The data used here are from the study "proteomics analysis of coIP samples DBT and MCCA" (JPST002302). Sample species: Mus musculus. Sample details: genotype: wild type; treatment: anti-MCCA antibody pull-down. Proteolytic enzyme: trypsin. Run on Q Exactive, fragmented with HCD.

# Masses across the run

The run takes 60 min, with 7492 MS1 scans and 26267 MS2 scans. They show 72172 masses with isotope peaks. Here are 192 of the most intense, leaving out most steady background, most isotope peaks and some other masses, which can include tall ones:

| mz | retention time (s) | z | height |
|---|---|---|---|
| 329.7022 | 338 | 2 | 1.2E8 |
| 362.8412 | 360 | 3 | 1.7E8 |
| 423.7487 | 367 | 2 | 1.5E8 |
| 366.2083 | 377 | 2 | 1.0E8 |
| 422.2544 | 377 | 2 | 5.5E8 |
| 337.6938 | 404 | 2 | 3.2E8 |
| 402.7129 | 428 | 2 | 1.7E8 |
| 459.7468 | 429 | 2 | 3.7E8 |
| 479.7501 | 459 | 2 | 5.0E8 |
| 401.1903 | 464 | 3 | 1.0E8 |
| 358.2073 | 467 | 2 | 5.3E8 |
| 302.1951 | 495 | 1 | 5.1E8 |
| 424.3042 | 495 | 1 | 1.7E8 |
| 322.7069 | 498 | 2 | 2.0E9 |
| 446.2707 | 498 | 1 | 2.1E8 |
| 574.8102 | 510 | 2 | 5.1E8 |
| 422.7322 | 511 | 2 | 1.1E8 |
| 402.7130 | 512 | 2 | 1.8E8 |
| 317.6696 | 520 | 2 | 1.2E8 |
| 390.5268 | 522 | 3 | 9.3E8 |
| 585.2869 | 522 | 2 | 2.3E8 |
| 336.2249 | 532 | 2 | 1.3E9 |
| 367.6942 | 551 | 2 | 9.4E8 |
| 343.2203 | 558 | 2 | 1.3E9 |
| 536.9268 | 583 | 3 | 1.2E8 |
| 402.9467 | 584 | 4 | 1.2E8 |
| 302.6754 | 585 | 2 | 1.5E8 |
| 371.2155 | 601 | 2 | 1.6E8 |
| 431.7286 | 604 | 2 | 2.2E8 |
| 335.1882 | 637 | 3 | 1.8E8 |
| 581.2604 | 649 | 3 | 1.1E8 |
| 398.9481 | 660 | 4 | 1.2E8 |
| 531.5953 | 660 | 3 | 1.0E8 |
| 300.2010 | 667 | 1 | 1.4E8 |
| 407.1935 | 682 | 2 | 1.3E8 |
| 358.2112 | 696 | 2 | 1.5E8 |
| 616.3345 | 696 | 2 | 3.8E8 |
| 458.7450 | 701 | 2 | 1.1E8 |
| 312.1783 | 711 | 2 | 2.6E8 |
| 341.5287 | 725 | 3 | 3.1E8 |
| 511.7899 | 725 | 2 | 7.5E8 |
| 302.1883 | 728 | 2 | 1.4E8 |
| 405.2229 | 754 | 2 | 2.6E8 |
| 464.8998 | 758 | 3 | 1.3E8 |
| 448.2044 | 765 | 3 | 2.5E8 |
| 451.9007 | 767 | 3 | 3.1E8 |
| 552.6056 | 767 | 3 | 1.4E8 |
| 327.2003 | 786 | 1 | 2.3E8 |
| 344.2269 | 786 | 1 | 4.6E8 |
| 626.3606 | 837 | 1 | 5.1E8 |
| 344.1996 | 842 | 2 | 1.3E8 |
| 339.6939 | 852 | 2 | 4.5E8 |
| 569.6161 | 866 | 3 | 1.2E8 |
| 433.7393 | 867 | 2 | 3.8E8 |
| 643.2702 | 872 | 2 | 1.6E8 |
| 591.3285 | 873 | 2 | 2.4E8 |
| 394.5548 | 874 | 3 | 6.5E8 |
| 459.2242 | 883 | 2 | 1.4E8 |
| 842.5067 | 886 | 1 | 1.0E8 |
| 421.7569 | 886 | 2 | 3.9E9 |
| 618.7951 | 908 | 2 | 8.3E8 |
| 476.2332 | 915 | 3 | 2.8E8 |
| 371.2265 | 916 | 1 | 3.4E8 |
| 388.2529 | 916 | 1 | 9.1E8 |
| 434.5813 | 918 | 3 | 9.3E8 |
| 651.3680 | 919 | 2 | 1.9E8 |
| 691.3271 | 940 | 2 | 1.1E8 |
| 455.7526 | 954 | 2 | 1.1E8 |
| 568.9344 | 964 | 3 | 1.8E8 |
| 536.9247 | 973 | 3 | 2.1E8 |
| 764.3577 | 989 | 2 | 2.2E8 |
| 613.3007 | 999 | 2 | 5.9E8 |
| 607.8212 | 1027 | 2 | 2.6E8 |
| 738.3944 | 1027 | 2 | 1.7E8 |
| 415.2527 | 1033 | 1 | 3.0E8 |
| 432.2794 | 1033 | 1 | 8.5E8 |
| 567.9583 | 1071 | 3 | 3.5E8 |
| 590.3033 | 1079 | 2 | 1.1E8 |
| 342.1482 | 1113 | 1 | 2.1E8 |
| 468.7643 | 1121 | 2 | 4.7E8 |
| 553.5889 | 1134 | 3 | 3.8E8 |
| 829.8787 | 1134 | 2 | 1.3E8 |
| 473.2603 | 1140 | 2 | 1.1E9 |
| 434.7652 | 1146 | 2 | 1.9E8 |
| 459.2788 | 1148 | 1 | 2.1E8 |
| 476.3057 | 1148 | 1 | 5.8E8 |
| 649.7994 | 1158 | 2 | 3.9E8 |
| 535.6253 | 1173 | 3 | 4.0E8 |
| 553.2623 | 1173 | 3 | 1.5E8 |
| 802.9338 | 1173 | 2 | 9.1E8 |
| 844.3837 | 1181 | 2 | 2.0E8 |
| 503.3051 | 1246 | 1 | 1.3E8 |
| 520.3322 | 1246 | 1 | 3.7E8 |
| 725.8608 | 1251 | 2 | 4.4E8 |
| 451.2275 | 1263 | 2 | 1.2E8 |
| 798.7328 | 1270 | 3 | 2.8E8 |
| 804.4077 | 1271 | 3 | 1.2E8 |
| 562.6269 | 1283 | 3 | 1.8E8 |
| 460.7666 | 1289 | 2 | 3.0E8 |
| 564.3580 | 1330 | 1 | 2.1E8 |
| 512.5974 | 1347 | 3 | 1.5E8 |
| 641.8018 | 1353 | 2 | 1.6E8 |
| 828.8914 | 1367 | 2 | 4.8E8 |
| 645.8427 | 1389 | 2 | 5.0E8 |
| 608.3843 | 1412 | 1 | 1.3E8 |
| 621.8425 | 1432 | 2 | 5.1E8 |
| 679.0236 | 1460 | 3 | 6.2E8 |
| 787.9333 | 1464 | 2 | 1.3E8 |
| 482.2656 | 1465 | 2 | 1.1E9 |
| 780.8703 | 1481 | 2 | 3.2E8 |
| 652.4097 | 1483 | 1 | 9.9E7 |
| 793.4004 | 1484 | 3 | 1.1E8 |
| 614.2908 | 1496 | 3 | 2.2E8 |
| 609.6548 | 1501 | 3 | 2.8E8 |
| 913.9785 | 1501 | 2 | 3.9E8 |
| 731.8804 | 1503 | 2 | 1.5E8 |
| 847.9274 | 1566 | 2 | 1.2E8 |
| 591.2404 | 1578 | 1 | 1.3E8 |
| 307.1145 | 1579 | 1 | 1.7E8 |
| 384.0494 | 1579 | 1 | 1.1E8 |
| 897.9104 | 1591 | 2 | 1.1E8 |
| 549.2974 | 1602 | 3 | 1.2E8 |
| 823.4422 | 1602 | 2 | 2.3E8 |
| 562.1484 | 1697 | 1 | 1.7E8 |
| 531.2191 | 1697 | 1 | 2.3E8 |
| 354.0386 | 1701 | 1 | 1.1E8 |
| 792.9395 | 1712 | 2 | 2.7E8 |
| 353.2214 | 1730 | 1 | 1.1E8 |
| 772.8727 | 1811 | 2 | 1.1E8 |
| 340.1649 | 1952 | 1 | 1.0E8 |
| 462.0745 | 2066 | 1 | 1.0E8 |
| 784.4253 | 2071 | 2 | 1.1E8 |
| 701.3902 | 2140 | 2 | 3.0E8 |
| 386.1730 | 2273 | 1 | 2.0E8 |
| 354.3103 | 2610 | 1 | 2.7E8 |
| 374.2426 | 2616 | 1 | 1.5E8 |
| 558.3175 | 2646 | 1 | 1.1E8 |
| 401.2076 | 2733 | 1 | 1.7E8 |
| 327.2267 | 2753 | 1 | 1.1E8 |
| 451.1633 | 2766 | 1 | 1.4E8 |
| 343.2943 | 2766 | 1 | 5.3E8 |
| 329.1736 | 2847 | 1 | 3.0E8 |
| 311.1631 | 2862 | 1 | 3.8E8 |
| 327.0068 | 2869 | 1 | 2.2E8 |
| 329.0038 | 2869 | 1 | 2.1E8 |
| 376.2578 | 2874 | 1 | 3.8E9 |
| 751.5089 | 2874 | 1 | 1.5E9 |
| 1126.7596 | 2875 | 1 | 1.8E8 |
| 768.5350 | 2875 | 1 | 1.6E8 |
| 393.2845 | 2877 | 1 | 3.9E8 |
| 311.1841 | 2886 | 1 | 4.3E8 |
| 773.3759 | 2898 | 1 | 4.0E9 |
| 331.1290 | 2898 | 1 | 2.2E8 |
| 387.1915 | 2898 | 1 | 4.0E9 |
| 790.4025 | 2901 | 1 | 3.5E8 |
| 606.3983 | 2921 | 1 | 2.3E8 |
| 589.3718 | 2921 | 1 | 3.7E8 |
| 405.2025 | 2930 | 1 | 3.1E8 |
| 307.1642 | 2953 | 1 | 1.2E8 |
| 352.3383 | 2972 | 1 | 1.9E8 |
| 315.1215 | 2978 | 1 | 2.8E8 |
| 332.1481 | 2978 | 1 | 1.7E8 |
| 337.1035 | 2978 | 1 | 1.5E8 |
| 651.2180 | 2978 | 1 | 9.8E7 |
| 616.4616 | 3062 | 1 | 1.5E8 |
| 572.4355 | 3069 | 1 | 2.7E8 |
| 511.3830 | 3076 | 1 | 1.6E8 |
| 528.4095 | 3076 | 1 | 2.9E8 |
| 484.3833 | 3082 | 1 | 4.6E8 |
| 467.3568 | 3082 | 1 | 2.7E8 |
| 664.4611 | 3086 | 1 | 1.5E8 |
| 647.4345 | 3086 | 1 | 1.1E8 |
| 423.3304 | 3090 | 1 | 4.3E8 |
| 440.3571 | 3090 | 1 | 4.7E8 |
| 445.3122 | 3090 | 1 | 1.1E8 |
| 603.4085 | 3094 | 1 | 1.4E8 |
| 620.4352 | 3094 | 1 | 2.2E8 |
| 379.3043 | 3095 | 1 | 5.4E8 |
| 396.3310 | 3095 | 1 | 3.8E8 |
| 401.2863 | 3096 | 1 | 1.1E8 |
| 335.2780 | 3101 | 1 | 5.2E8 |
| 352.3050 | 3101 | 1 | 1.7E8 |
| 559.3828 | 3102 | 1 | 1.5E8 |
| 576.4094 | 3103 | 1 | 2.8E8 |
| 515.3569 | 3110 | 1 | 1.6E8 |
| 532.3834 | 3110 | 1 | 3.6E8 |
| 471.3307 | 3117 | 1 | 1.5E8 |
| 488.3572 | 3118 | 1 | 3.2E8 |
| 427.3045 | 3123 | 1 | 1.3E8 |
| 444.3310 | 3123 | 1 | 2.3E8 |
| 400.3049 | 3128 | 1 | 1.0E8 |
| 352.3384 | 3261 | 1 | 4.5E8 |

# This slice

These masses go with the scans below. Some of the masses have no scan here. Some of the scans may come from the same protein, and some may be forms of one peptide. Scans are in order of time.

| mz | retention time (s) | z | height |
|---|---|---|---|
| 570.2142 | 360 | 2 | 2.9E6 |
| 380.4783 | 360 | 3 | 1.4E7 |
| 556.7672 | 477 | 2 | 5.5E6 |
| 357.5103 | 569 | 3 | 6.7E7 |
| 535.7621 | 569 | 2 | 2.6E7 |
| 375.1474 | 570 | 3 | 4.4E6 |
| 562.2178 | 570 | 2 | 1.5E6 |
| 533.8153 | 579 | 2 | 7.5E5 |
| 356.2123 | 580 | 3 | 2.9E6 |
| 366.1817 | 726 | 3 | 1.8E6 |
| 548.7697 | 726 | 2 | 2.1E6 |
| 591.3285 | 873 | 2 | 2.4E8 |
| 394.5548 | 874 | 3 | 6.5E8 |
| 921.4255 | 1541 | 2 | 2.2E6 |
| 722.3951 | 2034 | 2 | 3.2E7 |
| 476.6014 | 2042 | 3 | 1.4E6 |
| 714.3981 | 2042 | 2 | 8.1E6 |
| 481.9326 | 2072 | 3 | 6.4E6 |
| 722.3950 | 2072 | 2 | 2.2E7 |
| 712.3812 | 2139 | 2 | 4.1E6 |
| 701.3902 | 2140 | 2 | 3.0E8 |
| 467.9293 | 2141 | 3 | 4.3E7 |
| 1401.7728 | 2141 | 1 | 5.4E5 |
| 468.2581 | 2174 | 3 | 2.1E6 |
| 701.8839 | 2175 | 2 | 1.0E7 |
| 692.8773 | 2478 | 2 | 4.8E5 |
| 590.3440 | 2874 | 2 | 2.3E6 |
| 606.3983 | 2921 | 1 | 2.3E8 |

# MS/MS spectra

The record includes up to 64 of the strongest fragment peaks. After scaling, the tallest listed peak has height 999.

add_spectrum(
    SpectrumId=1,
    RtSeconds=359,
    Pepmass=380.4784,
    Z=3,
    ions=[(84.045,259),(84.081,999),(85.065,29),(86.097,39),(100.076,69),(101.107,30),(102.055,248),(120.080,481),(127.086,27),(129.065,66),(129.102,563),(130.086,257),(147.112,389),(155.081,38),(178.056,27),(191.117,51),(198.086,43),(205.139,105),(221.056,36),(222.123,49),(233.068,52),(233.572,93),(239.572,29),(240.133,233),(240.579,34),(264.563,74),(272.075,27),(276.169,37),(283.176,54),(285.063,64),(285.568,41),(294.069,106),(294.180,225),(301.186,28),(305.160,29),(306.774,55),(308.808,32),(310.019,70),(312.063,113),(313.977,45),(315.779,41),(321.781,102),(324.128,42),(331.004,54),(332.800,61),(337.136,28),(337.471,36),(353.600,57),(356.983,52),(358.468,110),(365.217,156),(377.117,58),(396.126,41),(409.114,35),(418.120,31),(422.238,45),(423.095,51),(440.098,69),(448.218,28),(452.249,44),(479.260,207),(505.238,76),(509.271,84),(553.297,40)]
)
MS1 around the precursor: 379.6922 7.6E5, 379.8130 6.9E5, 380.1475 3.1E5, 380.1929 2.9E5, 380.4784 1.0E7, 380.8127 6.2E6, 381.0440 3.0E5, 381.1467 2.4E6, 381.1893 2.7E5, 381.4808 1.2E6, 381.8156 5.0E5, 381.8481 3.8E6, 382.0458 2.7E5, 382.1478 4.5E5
Ranking:
#1 EKEM[Oxidation]TSAFK plus an iron(III) ion in place of three protons (+52.911 Da), site not determined	90%
Protein: Methylcrotonoyl-CoA carboxylase subunit alpha, mitochondrial (Mccc1, Q99MR8)
Fragment matches: E-H2O immonium at 84.045, K-NH3 immonium at 84.081, K immonium at 101.107, E immonium at 102.055, F immonium at 120.080, y1-H2O at 129.102, y1-NH3 at 130.086, y1 at 147.112, y2-H2O at 276.169, b4-H2O 2+ at 285.063, b4 2+ at 294.069, y2 at 294.180, y3 at 365.217, b3 at 440.098, y4 at 452.249, y5 at 553.297

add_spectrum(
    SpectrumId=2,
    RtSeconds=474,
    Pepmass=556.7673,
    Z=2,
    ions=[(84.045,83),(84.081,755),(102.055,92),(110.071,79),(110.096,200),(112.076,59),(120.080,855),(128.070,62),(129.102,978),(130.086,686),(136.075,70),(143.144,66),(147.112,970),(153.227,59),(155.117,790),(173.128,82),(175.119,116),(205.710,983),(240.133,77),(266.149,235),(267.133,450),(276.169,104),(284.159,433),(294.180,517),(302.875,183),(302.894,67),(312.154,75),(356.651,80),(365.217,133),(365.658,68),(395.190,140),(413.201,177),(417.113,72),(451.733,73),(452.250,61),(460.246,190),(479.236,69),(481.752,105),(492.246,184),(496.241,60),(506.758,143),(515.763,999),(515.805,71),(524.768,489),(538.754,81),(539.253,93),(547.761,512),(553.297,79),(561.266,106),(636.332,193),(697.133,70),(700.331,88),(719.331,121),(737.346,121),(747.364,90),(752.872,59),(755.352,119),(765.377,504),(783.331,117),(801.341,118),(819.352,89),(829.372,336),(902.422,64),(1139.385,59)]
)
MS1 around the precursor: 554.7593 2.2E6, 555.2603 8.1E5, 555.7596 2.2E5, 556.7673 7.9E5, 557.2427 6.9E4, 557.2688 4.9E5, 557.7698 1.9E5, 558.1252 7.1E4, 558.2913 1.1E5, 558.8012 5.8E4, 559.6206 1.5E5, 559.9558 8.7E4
Compared with scan 1, the neutral mass is about 26.89 Da lighter. Shared peaks include that scan's y1, y2, y3, y4 and y5. Shifted by that mass: scan 1's b3 to 413.201.
Ranking:
#1 [Delta:H(2)C(2)]-EKEM[Oxidation]TSAFK	90%
Protein: Methylcrotonoyl-CoA carboxylase subunit alpha, mitochondrial (Mccc1, Q99MR8)
Fragment matches: E-H2O immonium at 84.045, K-NH3 immonium at 84.081, E immonium at 102.055, F immonium at 120.080, a1 at 128.070, y1-H2O at 129.102, y1-NH3 at 130.086, y1 at 147.112, b2-H2O at 266.149, b2-NH3 at 267.133, y2-H2O at 276.169, b2 at 284.159, y2 at 294.180, y3 at 365.217, b6-H2O 2+ at 365.658, b3-H2O at 395.190, b3 at 413.201, y4 at 452.250, y8 2+ at 479.236, b4-CH4SO at 496.241, parent-CH4SO 2+ at 524.768, parent-H2O 2+ at 547.761, y5 at 553.297, y6-CH4SO at 636.332, y6 at 700.331, b7-CH4SO at 755.352, y7-CH4SO at 765.377, b7-H2O at 801.341, b7 at 819.352, y7 at 829.372, b8-CH4SO at 902.422

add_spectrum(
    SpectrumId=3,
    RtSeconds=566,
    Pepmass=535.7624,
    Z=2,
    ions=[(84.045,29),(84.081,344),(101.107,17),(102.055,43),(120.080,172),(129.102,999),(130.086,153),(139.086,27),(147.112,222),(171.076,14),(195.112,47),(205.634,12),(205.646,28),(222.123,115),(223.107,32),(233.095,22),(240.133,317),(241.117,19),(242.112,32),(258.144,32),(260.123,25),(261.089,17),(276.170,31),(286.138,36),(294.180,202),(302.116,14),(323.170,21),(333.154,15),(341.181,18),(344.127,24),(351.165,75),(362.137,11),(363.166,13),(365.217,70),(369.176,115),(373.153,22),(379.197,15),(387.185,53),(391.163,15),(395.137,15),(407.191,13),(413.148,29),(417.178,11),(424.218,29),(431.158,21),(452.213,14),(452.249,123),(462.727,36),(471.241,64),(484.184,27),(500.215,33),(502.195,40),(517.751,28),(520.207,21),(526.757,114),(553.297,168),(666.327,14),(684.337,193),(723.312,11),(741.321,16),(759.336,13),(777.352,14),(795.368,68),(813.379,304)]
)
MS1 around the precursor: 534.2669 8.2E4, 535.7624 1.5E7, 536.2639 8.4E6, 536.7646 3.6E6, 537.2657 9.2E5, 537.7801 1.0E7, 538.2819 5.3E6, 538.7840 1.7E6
Relative to scan 2, this peptide measures about 42.01 Da lighter. Shared peaks include scan 2's y1, y2, y3, y4 and y5.
Ranking:
#1 EKEMTSAFK	99%
Protein: Methylcrotonoyl-CoA carboxylase subunit alpha, mitochondrial (Mccc1, Q99MR8)
Fragment matches: E-H2O immonium at 84.045, K-NH3 immonium at 84.081, K immonium at 101.107, a1 at 102.055, F immonium at 120.080, y1-H2O at 129.102, y1-NH3 at 130.086, y1 at 147.112, internal MT at 233.095, b2-H2O at 240.133, b2-NH3 at 241.117, internal TSA-H2O at 242.112, b2 at 258.144, internal TSA at 260.123, internal EM at 261.089, y2-H2O at 276.170, y2 at 294.180, internal EMT-H2O at 344.127, internal EMT at 362.137, y3 at 365.217, b3-H2O at 369.176, b3 at 387.185, internal MTSA at 391.163, y7 2+ at 407.191, y4 at 452.249, y8-NH3 2+ at 462.727, y8 2+ at 471.241, b4-H2O at 500.215, parent-H2O 2+ at 526.757, y5 at 553.297, y6-H2O at 666.327, y6 at 684.337, b7-H2O at 759.336, y7-H2O at 795.368, y7 at 813.379

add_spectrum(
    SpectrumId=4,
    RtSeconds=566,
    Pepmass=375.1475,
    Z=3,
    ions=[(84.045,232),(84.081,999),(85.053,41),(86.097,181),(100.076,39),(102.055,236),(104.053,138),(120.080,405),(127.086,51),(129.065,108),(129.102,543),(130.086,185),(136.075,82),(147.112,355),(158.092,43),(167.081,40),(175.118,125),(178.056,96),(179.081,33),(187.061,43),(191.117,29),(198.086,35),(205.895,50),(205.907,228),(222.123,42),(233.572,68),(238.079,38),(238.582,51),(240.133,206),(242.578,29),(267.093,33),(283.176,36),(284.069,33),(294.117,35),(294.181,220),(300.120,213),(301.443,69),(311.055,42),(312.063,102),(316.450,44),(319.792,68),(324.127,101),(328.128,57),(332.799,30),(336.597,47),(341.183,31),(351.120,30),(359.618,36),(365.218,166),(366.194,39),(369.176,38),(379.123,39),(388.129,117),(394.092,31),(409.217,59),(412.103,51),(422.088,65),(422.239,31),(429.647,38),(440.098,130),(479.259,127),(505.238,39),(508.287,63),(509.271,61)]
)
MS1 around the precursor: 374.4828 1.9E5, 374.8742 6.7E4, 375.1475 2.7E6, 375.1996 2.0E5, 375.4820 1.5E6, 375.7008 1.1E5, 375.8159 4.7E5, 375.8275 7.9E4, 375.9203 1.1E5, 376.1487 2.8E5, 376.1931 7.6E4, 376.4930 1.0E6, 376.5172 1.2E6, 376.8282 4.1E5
Compared with scan 1, the neutral mass is about 15.99 Da lighter. Shared peaks include that scan's b3, y1, y2 and y3.
Ranking:
#1 EKEMTSAFK, carrying an iron(III) ion in place of three protons (+52.911 Da) at an undetermined site	90%
Protein: Methylcrotonoyl-CoA carboxylase subunit alpha, mitochondrial (Mccc1, Q99MR8)
Fragment matches: E-H2O immonium at 84.045, K-NH3 immonium at 84.081, E immonium at 102.055, M immonium at 104.053, F immonium at 120.080, y1-H2O at 129.102, y1-NH3 at 130.086, y1 at 147.112, y2 at 294.181, b2 at 311.055, b5 2+ at 336.597, y3 at 365.218, a3 at 412.103, b3-H2O at 422.088, b3 at 440.098

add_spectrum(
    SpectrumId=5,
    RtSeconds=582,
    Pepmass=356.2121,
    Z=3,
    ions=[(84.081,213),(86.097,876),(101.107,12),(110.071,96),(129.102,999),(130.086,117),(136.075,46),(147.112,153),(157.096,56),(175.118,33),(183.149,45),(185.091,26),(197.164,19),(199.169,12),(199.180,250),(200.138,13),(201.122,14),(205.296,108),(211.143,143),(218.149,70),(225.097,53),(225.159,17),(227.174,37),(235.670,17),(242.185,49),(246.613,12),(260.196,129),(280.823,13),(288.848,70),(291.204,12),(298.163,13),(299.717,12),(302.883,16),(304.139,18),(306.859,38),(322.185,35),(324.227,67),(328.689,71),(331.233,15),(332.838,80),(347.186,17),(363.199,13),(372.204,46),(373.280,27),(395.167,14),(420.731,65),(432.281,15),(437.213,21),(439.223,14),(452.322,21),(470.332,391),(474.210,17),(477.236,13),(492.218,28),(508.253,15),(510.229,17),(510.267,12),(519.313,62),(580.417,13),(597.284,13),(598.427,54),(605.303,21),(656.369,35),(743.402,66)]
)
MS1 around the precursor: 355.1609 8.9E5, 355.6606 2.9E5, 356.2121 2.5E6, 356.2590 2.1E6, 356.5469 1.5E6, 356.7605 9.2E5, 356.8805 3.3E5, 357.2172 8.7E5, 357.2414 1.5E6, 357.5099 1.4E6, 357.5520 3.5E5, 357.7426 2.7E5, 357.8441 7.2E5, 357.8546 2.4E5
Ranking:
#1 LLPSHSTIAK	99%
Protein: Methylcrotonoyl-CoA carboxylase subunit alpha, mitochondrial (Mccc1, Q99MR8)
Fragment matches: K-NH3 immonium at 84.081, L/I immonium at 86.097, K immonium at 101.107, H immonium at 110.071, y1-H2O at 129.102, y1-NH3 at 130.086, y1 at 147.112, internal PS-CO at 157.096, internal LP-CO at 183.149, internal PS at 185.091, a2 at 199.180, y2-H2O at 200.138, y2-NH3 at 201.122, internal LP at 211.143, y2 at 218.149, internal SH at 225.097, b2 at 227.174, y8 3+ at 280.823, b3 at 324.227, y6 2+ at 328.689, y3 at 331.233, y7-H2O 2+ at 363.199, y7 2+ at 372.204, y8 2+ at 420.731, y4 at 432.281, internal PSHST at 510.229, y5 at 519.313, y6 at 656.369, y7 at 743.402

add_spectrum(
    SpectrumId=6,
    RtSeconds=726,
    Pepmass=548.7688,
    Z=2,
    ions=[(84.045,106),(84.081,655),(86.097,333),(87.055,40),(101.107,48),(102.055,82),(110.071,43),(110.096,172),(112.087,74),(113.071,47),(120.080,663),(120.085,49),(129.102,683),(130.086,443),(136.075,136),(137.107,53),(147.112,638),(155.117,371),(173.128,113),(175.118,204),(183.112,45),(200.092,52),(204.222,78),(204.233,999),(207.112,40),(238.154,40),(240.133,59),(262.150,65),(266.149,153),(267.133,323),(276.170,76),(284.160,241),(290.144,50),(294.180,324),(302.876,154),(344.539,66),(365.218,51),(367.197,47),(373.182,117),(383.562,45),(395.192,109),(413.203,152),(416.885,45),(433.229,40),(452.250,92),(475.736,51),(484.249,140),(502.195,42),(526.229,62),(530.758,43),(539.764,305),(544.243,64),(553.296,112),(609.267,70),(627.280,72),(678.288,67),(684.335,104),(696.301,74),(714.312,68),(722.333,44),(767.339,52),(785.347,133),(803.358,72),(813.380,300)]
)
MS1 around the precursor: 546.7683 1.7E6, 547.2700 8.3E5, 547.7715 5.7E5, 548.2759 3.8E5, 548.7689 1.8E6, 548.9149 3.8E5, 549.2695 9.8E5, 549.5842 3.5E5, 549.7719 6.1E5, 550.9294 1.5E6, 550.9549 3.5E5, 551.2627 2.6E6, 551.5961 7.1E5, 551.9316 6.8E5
Against scan 2, the neutral mass is about 16.00 Da lighter. The peaks in common include that scan's b2, b3, y1, y2, y3, y4 and y5. Shifted by that mass: that scan's b7 to 803.358, y6 to 684.335, y7 to 813.380.
Ranking:
#1 [Delta:H(2)C(2)]-EKEMTSAFK	90%
Protein: Methylcrotonoyl-CoA carboxylase subunit alpha, mitochondrial (Mccc1, Q99MR8)
Fragment matches: E-H2O immonium at 84.045, K-NH3 immonium at 84.081, K immonium at 101.107, E immonium at 102.055, F immonium at 120.080, y1-H2O at 129.102, y1-NH3 at 130.086, y1 at 147.112, b2-H2O at 266.149, b2-NH3 at 267.133, y2-H2O at 276.170, b2 at 284.160, y2 at 294.180, y3 at 365.218, b3-H2O at 395.192, b3 at 413.203, y4 at 452.250, b4-H2O at 526.229, parent-H2O 2+ at 539.764, b4 at 544.243, y5 at 553.296, b5-H2O at 627.280, y6 at 684.335, b6-H2O at 714.312, b7-H2O at 785.347, b7 at 803.358, y7 at 813.380

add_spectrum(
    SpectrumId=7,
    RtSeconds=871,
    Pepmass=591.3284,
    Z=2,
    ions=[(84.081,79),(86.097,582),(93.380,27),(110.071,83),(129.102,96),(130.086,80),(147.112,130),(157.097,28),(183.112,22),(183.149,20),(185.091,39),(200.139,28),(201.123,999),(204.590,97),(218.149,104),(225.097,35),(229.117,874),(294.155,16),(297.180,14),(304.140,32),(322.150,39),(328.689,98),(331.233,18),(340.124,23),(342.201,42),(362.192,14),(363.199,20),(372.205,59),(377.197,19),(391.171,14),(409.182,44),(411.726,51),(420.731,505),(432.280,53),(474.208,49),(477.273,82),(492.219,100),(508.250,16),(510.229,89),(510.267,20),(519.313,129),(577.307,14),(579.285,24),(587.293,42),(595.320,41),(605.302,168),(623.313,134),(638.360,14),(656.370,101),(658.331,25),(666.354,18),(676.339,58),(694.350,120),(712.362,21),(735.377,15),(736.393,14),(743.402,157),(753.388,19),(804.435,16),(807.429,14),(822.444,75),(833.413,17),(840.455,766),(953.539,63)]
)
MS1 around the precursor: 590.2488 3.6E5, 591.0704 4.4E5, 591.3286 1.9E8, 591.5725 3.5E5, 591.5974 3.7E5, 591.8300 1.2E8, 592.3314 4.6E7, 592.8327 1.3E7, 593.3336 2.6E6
Against scan 5, this peptide measures about 115.03 Da heavier. Shared peaks include that scan's y3, y4, y5, y6, y6 2+, y7, y7 2+ and y8 2+. Moved by the same mass: scan 5's b2 to 342.201 (b3 here).
Ranking:
#1 DLLPSHSTIAK	99%
Protein: Methylcrotonoyl-CoA carboxylase subunit alpha, mitochondrial (Mccc1, Q99MR8)
Fragment matches: K-NH3 immonium at 84.081, L/I immonium at 86.097, H immonium at 110.071, y1-H2O at 129.102, y1-NH3 at 130.086, y1 at 147.112, internal PS-CO at 157.097, internal PS at 185.091, y2-H2O at 200.139, a2 at 201.123, y2 at 218.149, internal SH at 225.097, b2 at 229.117, internal PSH-H2O at 304.140, internal PSH at 322.150, y6 2+ at 328.689, y3 at 331.233, b3 at 342.201, y7-H2O 2+ at 363.199, y7 2+ at 372.205, internal PSHS at 409.182, y8-H2O 2+ at 411.726, y8 2+ at 420.731, y4 at 432.280, y9 2+ at 477.273, internal PSHST at 510.229, y5 at 519.313, internal PSHSTI at 623.313, y6-H2O at 638.360, y6 at 656.370, y7 at 743.402, y8-H2O at 822.444, b8-H2O at 833.413, y8 at 840.455, y9 at 953.539

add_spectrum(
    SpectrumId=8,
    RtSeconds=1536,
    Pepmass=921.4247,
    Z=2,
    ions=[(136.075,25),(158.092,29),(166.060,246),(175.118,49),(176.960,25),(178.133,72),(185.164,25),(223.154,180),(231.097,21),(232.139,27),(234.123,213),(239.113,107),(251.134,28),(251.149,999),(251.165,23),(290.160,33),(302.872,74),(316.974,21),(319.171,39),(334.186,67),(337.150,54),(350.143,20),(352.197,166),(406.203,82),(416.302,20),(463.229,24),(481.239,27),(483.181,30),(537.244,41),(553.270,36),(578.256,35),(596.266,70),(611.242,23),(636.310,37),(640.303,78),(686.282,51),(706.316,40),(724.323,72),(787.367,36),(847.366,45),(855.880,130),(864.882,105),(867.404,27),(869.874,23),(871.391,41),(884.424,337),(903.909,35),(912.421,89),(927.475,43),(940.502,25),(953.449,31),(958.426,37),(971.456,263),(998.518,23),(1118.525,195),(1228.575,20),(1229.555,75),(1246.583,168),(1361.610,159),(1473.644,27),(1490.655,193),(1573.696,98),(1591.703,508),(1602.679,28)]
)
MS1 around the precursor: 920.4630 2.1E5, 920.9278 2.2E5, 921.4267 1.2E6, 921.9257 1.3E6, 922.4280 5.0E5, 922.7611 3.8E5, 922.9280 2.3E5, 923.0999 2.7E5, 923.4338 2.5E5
Ranking:
#1 LHTQ[Deamidated]DQFSPFSFSSGR	99%
Protein: Methylcrotonoyl-CoA carboxylase subunit alpha, mitochondrial (Mccc1, Q99MR8)
Fragment matches: y1-NH3 at 158.092, y1 at 175.118, a2 at 223.154, internal TQ[Deamidated] at 231.097, y2 at 232.139, internal HT at 239.113, b2 at 251.149, y3 at 319.171, b3-H2O at 334.186, b3 at 352.197, y4 at 406.203, b4-H2O at 463.229, b4 at 481.239, internal HTQ[Deamidated]D at 483.181, y5 at 553.270, b5-H2O at 578.256, b5 at 596.266, y6 at 640.303, b6-H2O at 706.316, b6 at 724.323, y7 at 787.367, y15-H2O 2+ at 855.880, y15 2+ at 864.882, y8-NH3 at 867.404, b7 at 871.391, y8 at 884.424, parent-H2O 2+ at 912.421, y9-H2O at 953.449, b8 at 958.426, y9 at 971.456, y10 at 1118.525, y11-H2O at 1228.575, y11-NH3 at 1229.555, y11 at 1246.583, y12 at 1361.610, y13 at 1490.655, y14-H2O at 1573.696, y14 at 1591.703

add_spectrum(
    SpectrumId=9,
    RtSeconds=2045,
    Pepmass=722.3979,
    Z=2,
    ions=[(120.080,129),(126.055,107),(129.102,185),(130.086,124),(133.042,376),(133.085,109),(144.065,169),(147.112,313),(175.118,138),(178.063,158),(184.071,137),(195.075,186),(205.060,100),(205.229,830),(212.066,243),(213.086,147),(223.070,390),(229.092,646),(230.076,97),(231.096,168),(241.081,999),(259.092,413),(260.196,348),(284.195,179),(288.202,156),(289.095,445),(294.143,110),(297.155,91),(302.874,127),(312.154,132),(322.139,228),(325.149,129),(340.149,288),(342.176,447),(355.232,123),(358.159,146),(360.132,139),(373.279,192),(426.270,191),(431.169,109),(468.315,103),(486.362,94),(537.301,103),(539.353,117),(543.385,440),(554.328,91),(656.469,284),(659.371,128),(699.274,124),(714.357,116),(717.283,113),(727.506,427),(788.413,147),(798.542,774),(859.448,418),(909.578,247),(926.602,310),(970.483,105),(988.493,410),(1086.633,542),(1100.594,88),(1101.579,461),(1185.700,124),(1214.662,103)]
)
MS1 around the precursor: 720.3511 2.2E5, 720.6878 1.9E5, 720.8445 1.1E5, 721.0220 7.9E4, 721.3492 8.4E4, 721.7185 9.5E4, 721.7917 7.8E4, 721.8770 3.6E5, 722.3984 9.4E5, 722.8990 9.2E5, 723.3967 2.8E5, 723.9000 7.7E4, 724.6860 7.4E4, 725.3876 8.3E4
Ranking:
#1 [Acetyl]-ESVC[Carbamidomethyl]QAALGLILK	80%
Protein: Methylcrotonoyl-CoA carboxylase subunit alpha, mitochondrial (Mccc1, Q99MR8), if the peptide is right
Fragment matches: y1-H2O at 129.102, y1-NH3 at 130.086, C(cam) immonium at 133.042, a1 at 144.065, y1 at 147.112, a2 at 231.096, b2-H2O at 241.081, b2 at 259.092, y2 at 260.196, internal LGL at 284.195, internal C[Carbamidomethyl]Q at 289.095, b3-H2O at 340.149, internal ALGL at 355.232, b3 at 358.159, internal C[Carbamidomethyl]QA at 360.132, y3 at 373.279, internal C[Carbamidomethyl]QAA at 431.169, y4 at 486.362, y5 at 543.385, y6 at 656.469, b6-H2O at 699.274, b6 at 717.283, y7 at 727.506, y8 at 798.542, y9-NH3 at 909.578, y9 at 926.602, y10 at 1086.633, y11 at 1185.700

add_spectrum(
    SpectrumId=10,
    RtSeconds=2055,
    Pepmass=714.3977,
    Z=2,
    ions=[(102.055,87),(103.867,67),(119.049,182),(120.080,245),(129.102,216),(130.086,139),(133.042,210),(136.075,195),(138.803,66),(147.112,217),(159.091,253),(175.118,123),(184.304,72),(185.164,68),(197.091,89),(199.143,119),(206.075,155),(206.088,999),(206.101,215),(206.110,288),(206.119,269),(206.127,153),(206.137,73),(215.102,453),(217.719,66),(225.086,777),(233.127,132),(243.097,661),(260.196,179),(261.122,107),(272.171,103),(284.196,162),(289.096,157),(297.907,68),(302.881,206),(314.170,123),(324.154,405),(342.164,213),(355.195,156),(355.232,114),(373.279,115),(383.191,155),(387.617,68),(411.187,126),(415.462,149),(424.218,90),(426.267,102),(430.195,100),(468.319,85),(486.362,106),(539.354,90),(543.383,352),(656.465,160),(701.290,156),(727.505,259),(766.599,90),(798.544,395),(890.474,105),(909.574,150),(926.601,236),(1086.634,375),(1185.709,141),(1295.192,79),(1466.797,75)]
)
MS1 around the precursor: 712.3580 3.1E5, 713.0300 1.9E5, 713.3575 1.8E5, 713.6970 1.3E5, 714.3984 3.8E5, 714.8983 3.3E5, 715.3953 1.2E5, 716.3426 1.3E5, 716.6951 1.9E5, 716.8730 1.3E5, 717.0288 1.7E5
Ranking:
#1 [Delta:H(2)C(2)]-ESVC[Carbamidomethyl]QAALGLILK	90%
Protein: Methylcrotonoyl-CoA carboxylase subunit alpha, mitochondrial (Mccc1, Q99MR8)
Fragment matches: E immonium at 102.055, y1-H2O at 129.102, y1-NH3 at 130.086, C(cam) immonium at 133.042, y1 at 147.112, a2 at 215.102, b2-H2O at 225.086, b2 at 243.097, y2 at 260.196, internal LGL at 284.196, internal C[Carbamidomethyl]Q at 289.096, a3 at 314.170, b3-H2O at 324.154, b3 at 342.164, internal ALGL at 355.232, y3 at 373.279, y4 at 486.362, y5 at 543.383, y6 at 656.465, b6 at 701.290, y7 at 727.505, y8 at 798.544, y9-NH3 at 909.574, y9 at 926.601, y10 at 1086.634, y11 at 1185.709

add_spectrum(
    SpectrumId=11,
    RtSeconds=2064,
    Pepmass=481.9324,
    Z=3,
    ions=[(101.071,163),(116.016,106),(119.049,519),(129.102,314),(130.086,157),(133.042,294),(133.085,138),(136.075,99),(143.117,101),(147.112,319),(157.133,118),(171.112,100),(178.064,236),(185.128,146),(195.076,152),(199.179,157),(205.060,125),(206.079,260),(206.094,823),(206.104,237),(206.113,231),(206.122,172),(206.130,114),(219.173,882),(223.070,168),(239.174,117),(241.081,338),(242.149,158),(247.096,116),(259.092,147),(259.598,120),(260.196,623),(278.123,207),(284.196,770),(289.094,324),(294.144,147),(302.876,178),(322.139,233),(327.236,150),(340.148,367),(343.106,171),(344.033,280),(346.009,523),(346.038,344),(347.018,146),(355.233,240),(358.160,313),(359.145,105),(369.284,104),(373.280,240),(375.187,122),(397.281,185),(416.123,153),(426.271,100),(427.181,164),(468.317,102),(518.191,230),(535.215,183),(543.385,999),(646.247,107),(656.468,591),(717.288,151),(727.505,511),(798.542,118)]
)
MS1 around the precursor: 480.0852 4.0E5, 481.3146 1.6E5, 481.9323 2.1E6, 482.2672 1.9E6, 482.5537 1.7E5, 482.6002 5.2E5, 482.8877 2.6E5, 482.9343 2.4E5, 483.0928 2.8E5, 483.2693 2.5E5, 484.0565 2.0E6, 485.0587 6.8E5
Relative to scan 10, the neutral mass is about 15.99 Da heavier. Recurring here: scan 10's y1, y2, y3, y5, y6, y7 and y8. Shifted by that mass: scan 10's b2 to 259.092, b3 to 358.160, b6 to 717.288.
Ranking:
#1 [Acetyl]-ESVC[Carbamidomethyl]QAALGLILK	85%
Protein: Methylcrotonoyl-CoA carboxylase subunit alpha, mitochondrial (Mccc1, Q99MR8)
Fragment matches: Q immonium at 101.071, y1-H2O at 129.102, y1-NH3 at 130.086, C(cam) immonium at 133.042, y1 at 147.112, b2-H2O at 241.081, internal ALG at 242.149, b2 at 259.092, y2 at 260.196, internal LGL at 284.196, b3-H2O at 340.148, internal ALGL at 355.233, b3 at 358.160, y3 at 373.280, internal LGLI at 397.281, b4 at 518.191, y5 at 543.385, b5 at 646.247, y6 at 656.468, b6 at 717.288, y7 at 727.505, y8 at 798.542

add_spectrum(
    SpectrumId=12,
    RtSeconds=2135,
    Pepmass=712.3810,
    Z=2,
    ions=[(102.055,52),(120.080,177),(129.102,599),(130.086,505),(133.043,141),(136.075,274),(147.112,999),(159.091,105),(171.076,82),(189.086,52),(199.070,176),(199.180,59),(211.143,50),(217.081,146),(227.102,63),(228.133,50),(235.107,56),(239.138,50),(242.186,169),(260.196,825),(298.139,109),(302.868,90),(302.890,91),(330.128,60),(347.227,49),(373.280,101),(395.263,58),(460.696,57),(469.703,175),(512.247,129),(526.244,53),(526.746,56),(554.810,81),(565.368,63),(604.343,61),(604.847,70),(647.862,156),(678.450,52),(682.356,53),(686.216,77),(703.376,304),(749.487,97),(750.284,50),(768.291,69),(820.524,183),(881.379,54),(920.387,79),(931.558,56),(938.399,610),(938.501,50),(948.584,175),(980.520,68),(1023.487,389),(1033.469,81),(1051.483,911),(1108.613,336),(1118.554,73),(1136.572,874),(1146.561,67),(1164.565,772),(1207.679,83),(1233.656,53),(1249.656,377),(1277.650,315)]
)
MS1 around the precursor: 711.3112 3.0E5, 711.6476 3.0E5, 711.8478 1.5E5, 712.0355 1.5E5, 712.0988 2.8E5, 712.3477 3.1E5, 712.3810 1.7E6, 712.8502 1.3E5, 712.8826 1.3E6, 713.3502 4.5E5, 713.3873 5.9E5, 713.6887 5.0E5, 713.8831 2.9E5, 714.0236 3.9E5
Ranking: no peptide assigned

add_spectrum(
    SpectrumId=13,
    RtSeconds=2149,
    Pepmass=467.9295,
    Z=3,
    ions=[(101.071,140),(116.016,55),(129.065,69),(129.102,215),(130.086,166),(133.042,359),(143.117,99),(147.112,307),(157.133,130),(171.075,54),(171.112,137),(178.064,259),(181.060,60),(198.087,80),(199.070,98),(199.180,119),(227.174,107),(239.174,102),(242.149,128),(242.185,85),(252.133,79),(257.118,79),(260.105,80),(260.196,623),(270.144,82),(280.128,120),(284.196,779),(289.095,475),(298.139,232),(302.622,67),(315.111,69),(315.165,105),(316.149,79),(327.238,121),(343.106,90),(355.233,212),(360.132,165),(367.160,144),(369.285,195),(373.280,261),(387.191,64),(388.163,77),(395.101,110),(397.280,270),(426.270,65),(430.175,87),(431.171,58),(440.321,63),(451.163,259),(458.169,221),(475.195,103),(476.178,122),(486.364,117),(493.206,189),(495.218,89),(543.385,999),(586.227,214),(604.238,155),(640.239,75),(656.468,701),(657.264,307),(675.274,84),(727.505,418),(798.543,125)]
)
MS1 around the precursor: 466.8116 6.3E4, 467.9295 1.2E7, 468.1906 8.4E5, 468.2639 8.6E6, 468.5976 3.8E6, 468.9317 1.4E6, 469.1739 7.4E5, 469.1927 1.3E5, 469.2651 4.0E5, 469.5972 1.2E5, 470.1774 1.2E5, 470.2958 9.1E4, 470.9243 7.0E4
Compared with scan 10, the neutral mass is about 26.01 Da lighter. The peaks in common include that scan's y1, y2, y3, y4, y5, y6, y7 and y8. Shifted by that mass: scan 10's b3 to 316.149, b6 to 675.274.
Ranking:
#1 ESVC[Carbamidomethyl]QAALGLILK	99%
Protein: Methylcrotonoyl-CoA carboxylase subunit alpha, mitochondrial (Mccc1, Q99MR8)
Fragment matches: Q immonium at 101.071, y1-H2O at 129.102, y1-NH3 at 130.086, C(cam) immonium at 133.042, internal LG-CO at 143.117, y1 at 147.112, internal LG at 171.112, b2-H2O at 199.070, internal LI-CO at 199.180, internal LI at 227.174, internal ALG at 242.149, y2-H2O at 242.185, internal VC[Carbamidomethyl] at 260.105, y2 at 260.196, internal LGL at 284.196, internal C[Carbamidomethyl]Q at 289.095, b3-H2O at 298.139, b3 at 316.149, internal ALGL at 355.233, internal C[Carbamidomethyl]QA at 360.132, y3 at 373.280, internal VC[Carbamidomethyl]Q at 388.163, internal LGLI at 397.280, internal C[Carbamidomethyl]QAA at 431.171, b4-H2O at 458.169, internal SVC[Carbamidomethyl]Q at 475.195, b4 at 476.178, y4 at 486.364, y5 at 543.385, b5-H2O at 586.227, b5 at 604.238, y6 at 656.468, b6-H2O at 657.264, b6 at 675.274, y7 at 727.505, y8 at 798.543

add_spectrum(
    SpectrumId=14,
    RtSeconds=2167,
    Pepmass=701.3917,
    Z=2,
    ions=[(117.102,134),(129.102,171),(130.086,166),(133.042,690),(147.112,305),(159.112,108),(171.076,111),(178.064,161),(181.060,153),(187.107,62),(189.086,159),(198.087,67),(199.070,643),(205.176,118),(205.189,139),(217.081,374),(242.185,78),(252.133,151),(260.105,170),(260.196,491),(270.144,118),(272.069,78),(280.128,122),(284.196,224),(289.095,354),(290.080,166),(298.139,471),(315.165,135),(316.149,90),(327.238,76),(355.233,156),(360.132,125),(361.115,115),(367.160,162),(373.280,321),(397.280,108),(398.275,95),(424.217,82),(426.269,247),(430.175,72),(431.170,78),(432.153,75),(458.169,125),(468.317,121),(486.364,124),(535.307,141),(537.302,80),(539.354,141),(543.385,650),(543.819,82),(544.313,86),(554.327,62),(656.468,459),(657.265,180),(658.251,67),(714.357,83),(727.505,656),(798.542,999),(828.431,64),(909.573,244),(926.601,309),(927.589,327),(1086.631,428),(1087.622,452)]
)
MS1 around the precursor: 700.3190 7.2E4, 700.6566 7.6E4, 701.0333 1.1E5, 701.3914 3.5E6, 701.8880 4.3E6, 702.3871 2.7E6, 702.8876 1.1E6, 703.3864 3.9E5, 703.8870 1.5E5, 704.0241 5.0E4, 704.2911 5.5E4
Same neutral mass as scan 13, at another charge and at about the same time. Recurring here: that scan's y1, y2, y3, y4, y5, y6, y7 and y8.
Ranking:
#1 ESVC[Carbamidomethyl]QAALGLILK	99%
Protein: Methylcrotonoyl-CoA carboxylase subunit alpha, mitochondrial (Mccc1, Q99MR8)
Fragment matches: y1-H2O at 129.102, y1-NH3 at 130.086, C(cam) immonium at 133.042, y1 at 147.112, internal SV-CO at 159.112, internal SV at 187.107, a2 at 189.086, b2-H2O at 199.070, b2 at 217.081, y2-H2O at 242.185, internal VC[Carbamidomethyl] at 260.105, y2 at 260.196, internal LGL at 284.196, internal C[Carbamidomethyl]Q at 289.095, b3-H2O at 298.139, b3 at 316.149, internal ALGL at 355.233, internal C[Carbamidomethyl]QA at 360.132, y3 at 373.280, internal LGLI at 397.280, internal C[Carbamidomethyl]QAA at 431.170, b4-H2O at 458.169, y4 at 486.364, y10-NH3 2+ at 535.307, y5 at 543.385, y10 2+ at 543.819, y6 at 656.468, b6-H2O at 657.265, b6-NH3 at 658.251, y7 at 727.505, y8 at 798.542, y9-NH3 at 909.573, y9 at 926.601, y10 at 1086.631

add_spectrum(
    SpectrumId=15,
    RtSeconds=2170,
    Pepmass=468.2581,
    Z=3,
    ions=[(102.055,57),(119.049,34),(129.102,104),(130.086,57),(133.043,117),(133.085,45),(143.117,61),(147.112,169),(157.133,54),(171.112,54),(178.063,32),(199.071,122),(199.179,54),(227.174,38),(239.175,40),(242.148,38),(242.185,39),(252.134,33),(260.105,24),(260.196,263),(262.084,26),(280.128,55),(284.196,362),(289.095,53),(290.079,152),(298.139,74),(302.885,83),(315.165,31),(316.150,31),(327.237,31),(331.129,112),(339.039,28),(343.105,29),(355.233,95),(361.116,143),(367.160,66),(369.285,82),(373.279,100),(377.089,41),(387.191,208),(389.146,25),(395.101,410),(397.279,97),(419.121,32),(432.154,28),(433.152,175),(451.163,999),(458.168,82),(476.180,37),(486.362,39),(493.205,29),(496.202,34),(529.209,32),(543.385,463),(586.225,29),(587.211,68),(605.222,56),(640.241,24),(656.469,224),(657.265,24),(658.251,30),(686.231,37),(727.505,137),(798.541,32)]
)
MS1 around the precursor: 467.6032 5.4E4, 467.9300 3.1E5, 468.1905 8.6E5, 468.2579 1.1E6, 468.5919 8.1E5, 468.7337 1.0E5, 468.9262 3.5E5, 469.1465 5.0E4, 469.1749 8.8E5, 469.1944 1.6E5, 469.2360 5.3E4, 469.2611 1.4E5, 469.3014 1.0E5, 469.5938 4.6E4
Compared with scan 14, the neutral mass is about 0.98 Da heavier. Recurring here: that scan's y1, y2, y3, y4, y5, y6, y7 and y8.
Ranking:
#1 ESVC[Carbamidomethyl]Q[Deamidated]AALGLILK	95%
Protein: Methylcrotonoyl-CoA carboxylase subunit alpha, mitochondrial (Mccc1, Q99MR8)
Fragment matches: a1 at 102.055, y1-H2O at 129.102, y1-NH3 at 130.086, C(cam) immonium at 133.043, y1 at 147.112, b2-H2O at 199.071, internal ALG at 242.148, y2-H2O at 242.185, y2 at 260.196, internal LGL at 284.196, b3-H2O at 298.139, b3 at 316.150, internal ALGL at 355.233, internal C[Carbamidomethyl]Q[Deamidated]A at 361.116, y3 at 373.279, internal VC[Carbamidomethyl]Q[Deamidated] at 389.146, internal LGLI at 397.279, internal C[Carbamidomethyl]Q[Deamidated]AA at 432.154, b4-H2O at 458.168, b4 at 476.180, y4 at 486.362, y5 at 543.385, b5-H2O at 587.211, b5 at 605.222, y6 at 656.469, b6-H2O at 658.251, y7 at 727.505, y8 at 798.541

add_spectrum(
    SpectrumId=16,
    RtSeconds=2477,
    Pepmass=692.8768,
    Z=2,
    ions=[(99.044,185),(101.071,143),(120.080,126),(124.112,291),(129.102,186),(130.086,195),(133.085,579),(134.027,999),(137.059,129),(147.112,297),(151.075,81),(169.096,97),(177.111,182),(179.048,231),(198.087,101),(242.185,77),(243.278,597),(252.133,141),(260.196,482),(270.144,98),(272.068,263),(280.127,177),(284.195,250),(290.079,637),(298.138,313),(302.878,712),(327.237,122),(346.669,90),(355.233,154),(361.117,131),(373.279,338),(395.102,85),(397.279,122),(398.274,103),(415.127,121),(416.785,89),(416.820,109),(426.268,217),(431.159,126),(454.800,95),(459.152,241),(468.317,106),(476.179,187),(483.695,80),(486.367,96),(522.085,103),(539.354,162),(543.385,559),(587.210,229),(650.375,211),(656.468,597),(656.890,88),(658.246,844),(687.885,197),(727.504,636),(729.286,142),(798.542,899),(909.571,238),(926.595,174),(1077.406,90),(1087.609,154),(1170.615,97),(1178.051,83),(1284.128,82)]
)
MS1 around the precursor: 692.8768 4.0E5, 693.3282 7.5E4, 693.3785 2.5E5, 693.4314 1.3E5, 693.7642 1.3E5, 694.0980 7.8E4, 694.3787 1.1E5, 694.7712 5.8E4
Against scan 13, this peptide measures about 17.03 Da lighter. The peaks in common include scan 13's y1, y2, y3, y4, y5, y6, y7 and y8. Moved by the same mass: scan 13's b5 to 587.210, b6 to 658.246.
Ranking:
#1 ESVC[Carbamidomethyl]Q[Ammonia-loss]AALGLILK	75%
Protein: Methylcrotonoyl-CoA carboxylase subunit alpha, mitochondrial (Mccc1, Q99MR8), if the peptide is right
Fragment matches: y1-H2O at 129.102, y1-NH3 at 130.086, y1 at 147.112, y2-H2O at 242.185, y2 at 260.196, internal LGL at 284.195, b3-H2O at 298.138, internal ALGL at 355.233, y3 at 373.279, internal LGLI at 397.279, b4 at 476.179, y4 at 486.367, y5 at 543.385, b5 at 587.210, y6 at 656.468, b6 at 658.246, y7 at 727.504, b7 at 729.286, y8 at 798.542, y9 at 909.571

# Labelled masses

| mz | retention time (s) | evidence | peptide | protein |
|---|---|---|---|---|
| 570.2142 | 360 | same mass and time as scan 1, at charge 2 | EKEM[Oxidation]TSAFK with an iron(III) ion in place of three protons (+52.911 Da); the site is not settled | Mccc1 |
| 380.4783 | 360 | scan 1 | EKEM[Oxidation]TSAFK and an iron(III) ion in place of three protons (+52.911 Da), position not fixed by the fragments | Mccc1 |
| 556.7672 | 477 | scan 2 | [Delta:H(2)C(2)]-EKEM[Oxidation]TSAFK | Mccc1 |
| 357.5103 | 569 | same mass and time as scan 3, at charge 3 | EKEMTSAFK | Mccc1 |
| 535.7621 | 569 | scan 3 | EKEMTSAFK | Mccc1 |
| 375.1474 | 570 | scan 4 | EKEMTSAFK, carrying an iron(III) ion in place of three protons (+52.911 Da) at an undetermined site | Mccc1 |
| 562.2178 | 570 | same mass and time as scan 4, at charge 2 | EKEMTSAFK, carrying an iron(III) ion in place of three protons (+52.911 Da) at an undetermined site | Mccc1 |
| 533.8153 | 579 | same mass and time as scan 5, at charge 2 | LLPSHSTIAK | Mccc1 |
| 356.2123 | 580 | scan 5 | LLPSHSTIAK | Mccc1 |
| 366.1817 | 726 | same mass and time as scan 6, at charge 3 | [Delta:H(2)C(2)]-EKEMTSAFK | Mccc1 |
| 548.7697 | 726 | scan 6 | [Delta:H(2)C(2)]-EKEMTSAFK | Mccc1 |
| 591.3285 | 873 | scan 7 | DLLPSHSTIAK | Mccc1 |
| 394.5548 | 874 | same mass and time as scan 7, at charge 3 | DLLPSHSTIAK | Mccc1 |
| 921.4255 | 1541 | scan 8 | LHTQ[Deamidated]DQFSPFSFSSGR | Mccc1 |
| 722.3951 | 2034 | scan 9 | [Acetyl]-ESVC[Carbamidomethyl]QAALGLILK (uncertain) | Mccc1, if the peptide is right |
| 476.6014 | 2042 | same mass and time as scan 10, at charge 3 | [Delta:H(2)C(2)]-ESVC[Carbamidomethyl]QAALGLILK | Mccc1 |
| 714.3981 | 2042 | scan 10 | [Delta:H(2)C(2)]-ESVC[Carbamidomethyl]QAALGLILK | Mccc1 |
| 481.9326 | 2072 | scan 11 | [Acetyl]-ESVC[Carbamidomethyl]QAALGLILK | Mccc1 |
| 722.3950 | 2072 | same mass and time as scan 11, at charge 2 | [Acetyl]-ESVC[Carbamidomethyl]QAALGLILK | Mccc1 |
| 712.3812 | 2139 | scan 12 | unknown | - |
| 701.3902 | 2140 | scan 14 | ESVC[Carbamidomethyl]QAALGLILK | Mccc1 |
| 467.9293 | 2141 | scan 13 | ESVC[Carbamidomethyl]QAALGLILK | Mccc1 |
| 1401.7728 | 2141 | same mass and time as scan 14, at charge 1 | ESVC[Carbamidomethyl]QAALGLILK | Mccc1 |
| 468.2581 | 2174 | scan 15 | ESVC[Carbamidomethyl]Q[Deamidated]AALGLILK | Mccc1 |
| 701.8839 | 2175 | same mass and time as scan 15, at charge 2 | ESVC[Carbamidomethyl]Q[Deamidated]AALGLILK | Mccc1 |
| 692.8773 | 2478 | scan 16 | ESVC[Carbamidomethyl]Q[Ammonia-loss]AALGLILK (uncertain) | Mccc1, if the peptide is right |
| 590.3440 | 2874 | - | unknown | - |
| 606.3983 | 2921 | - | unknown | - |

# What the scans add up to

- Scans 1, 2, 3, 4, 5, 6, 7, 8, 10, 11, 13, 14 and 15: 5 peptides of Methylcrotonoyl-CoA carboxylase subunit alpha, mitochondrial (Mccc1, Q99MR8). These scans cover residues 491-539 of its 717 residues. Scans 9 and 16 may belong here too.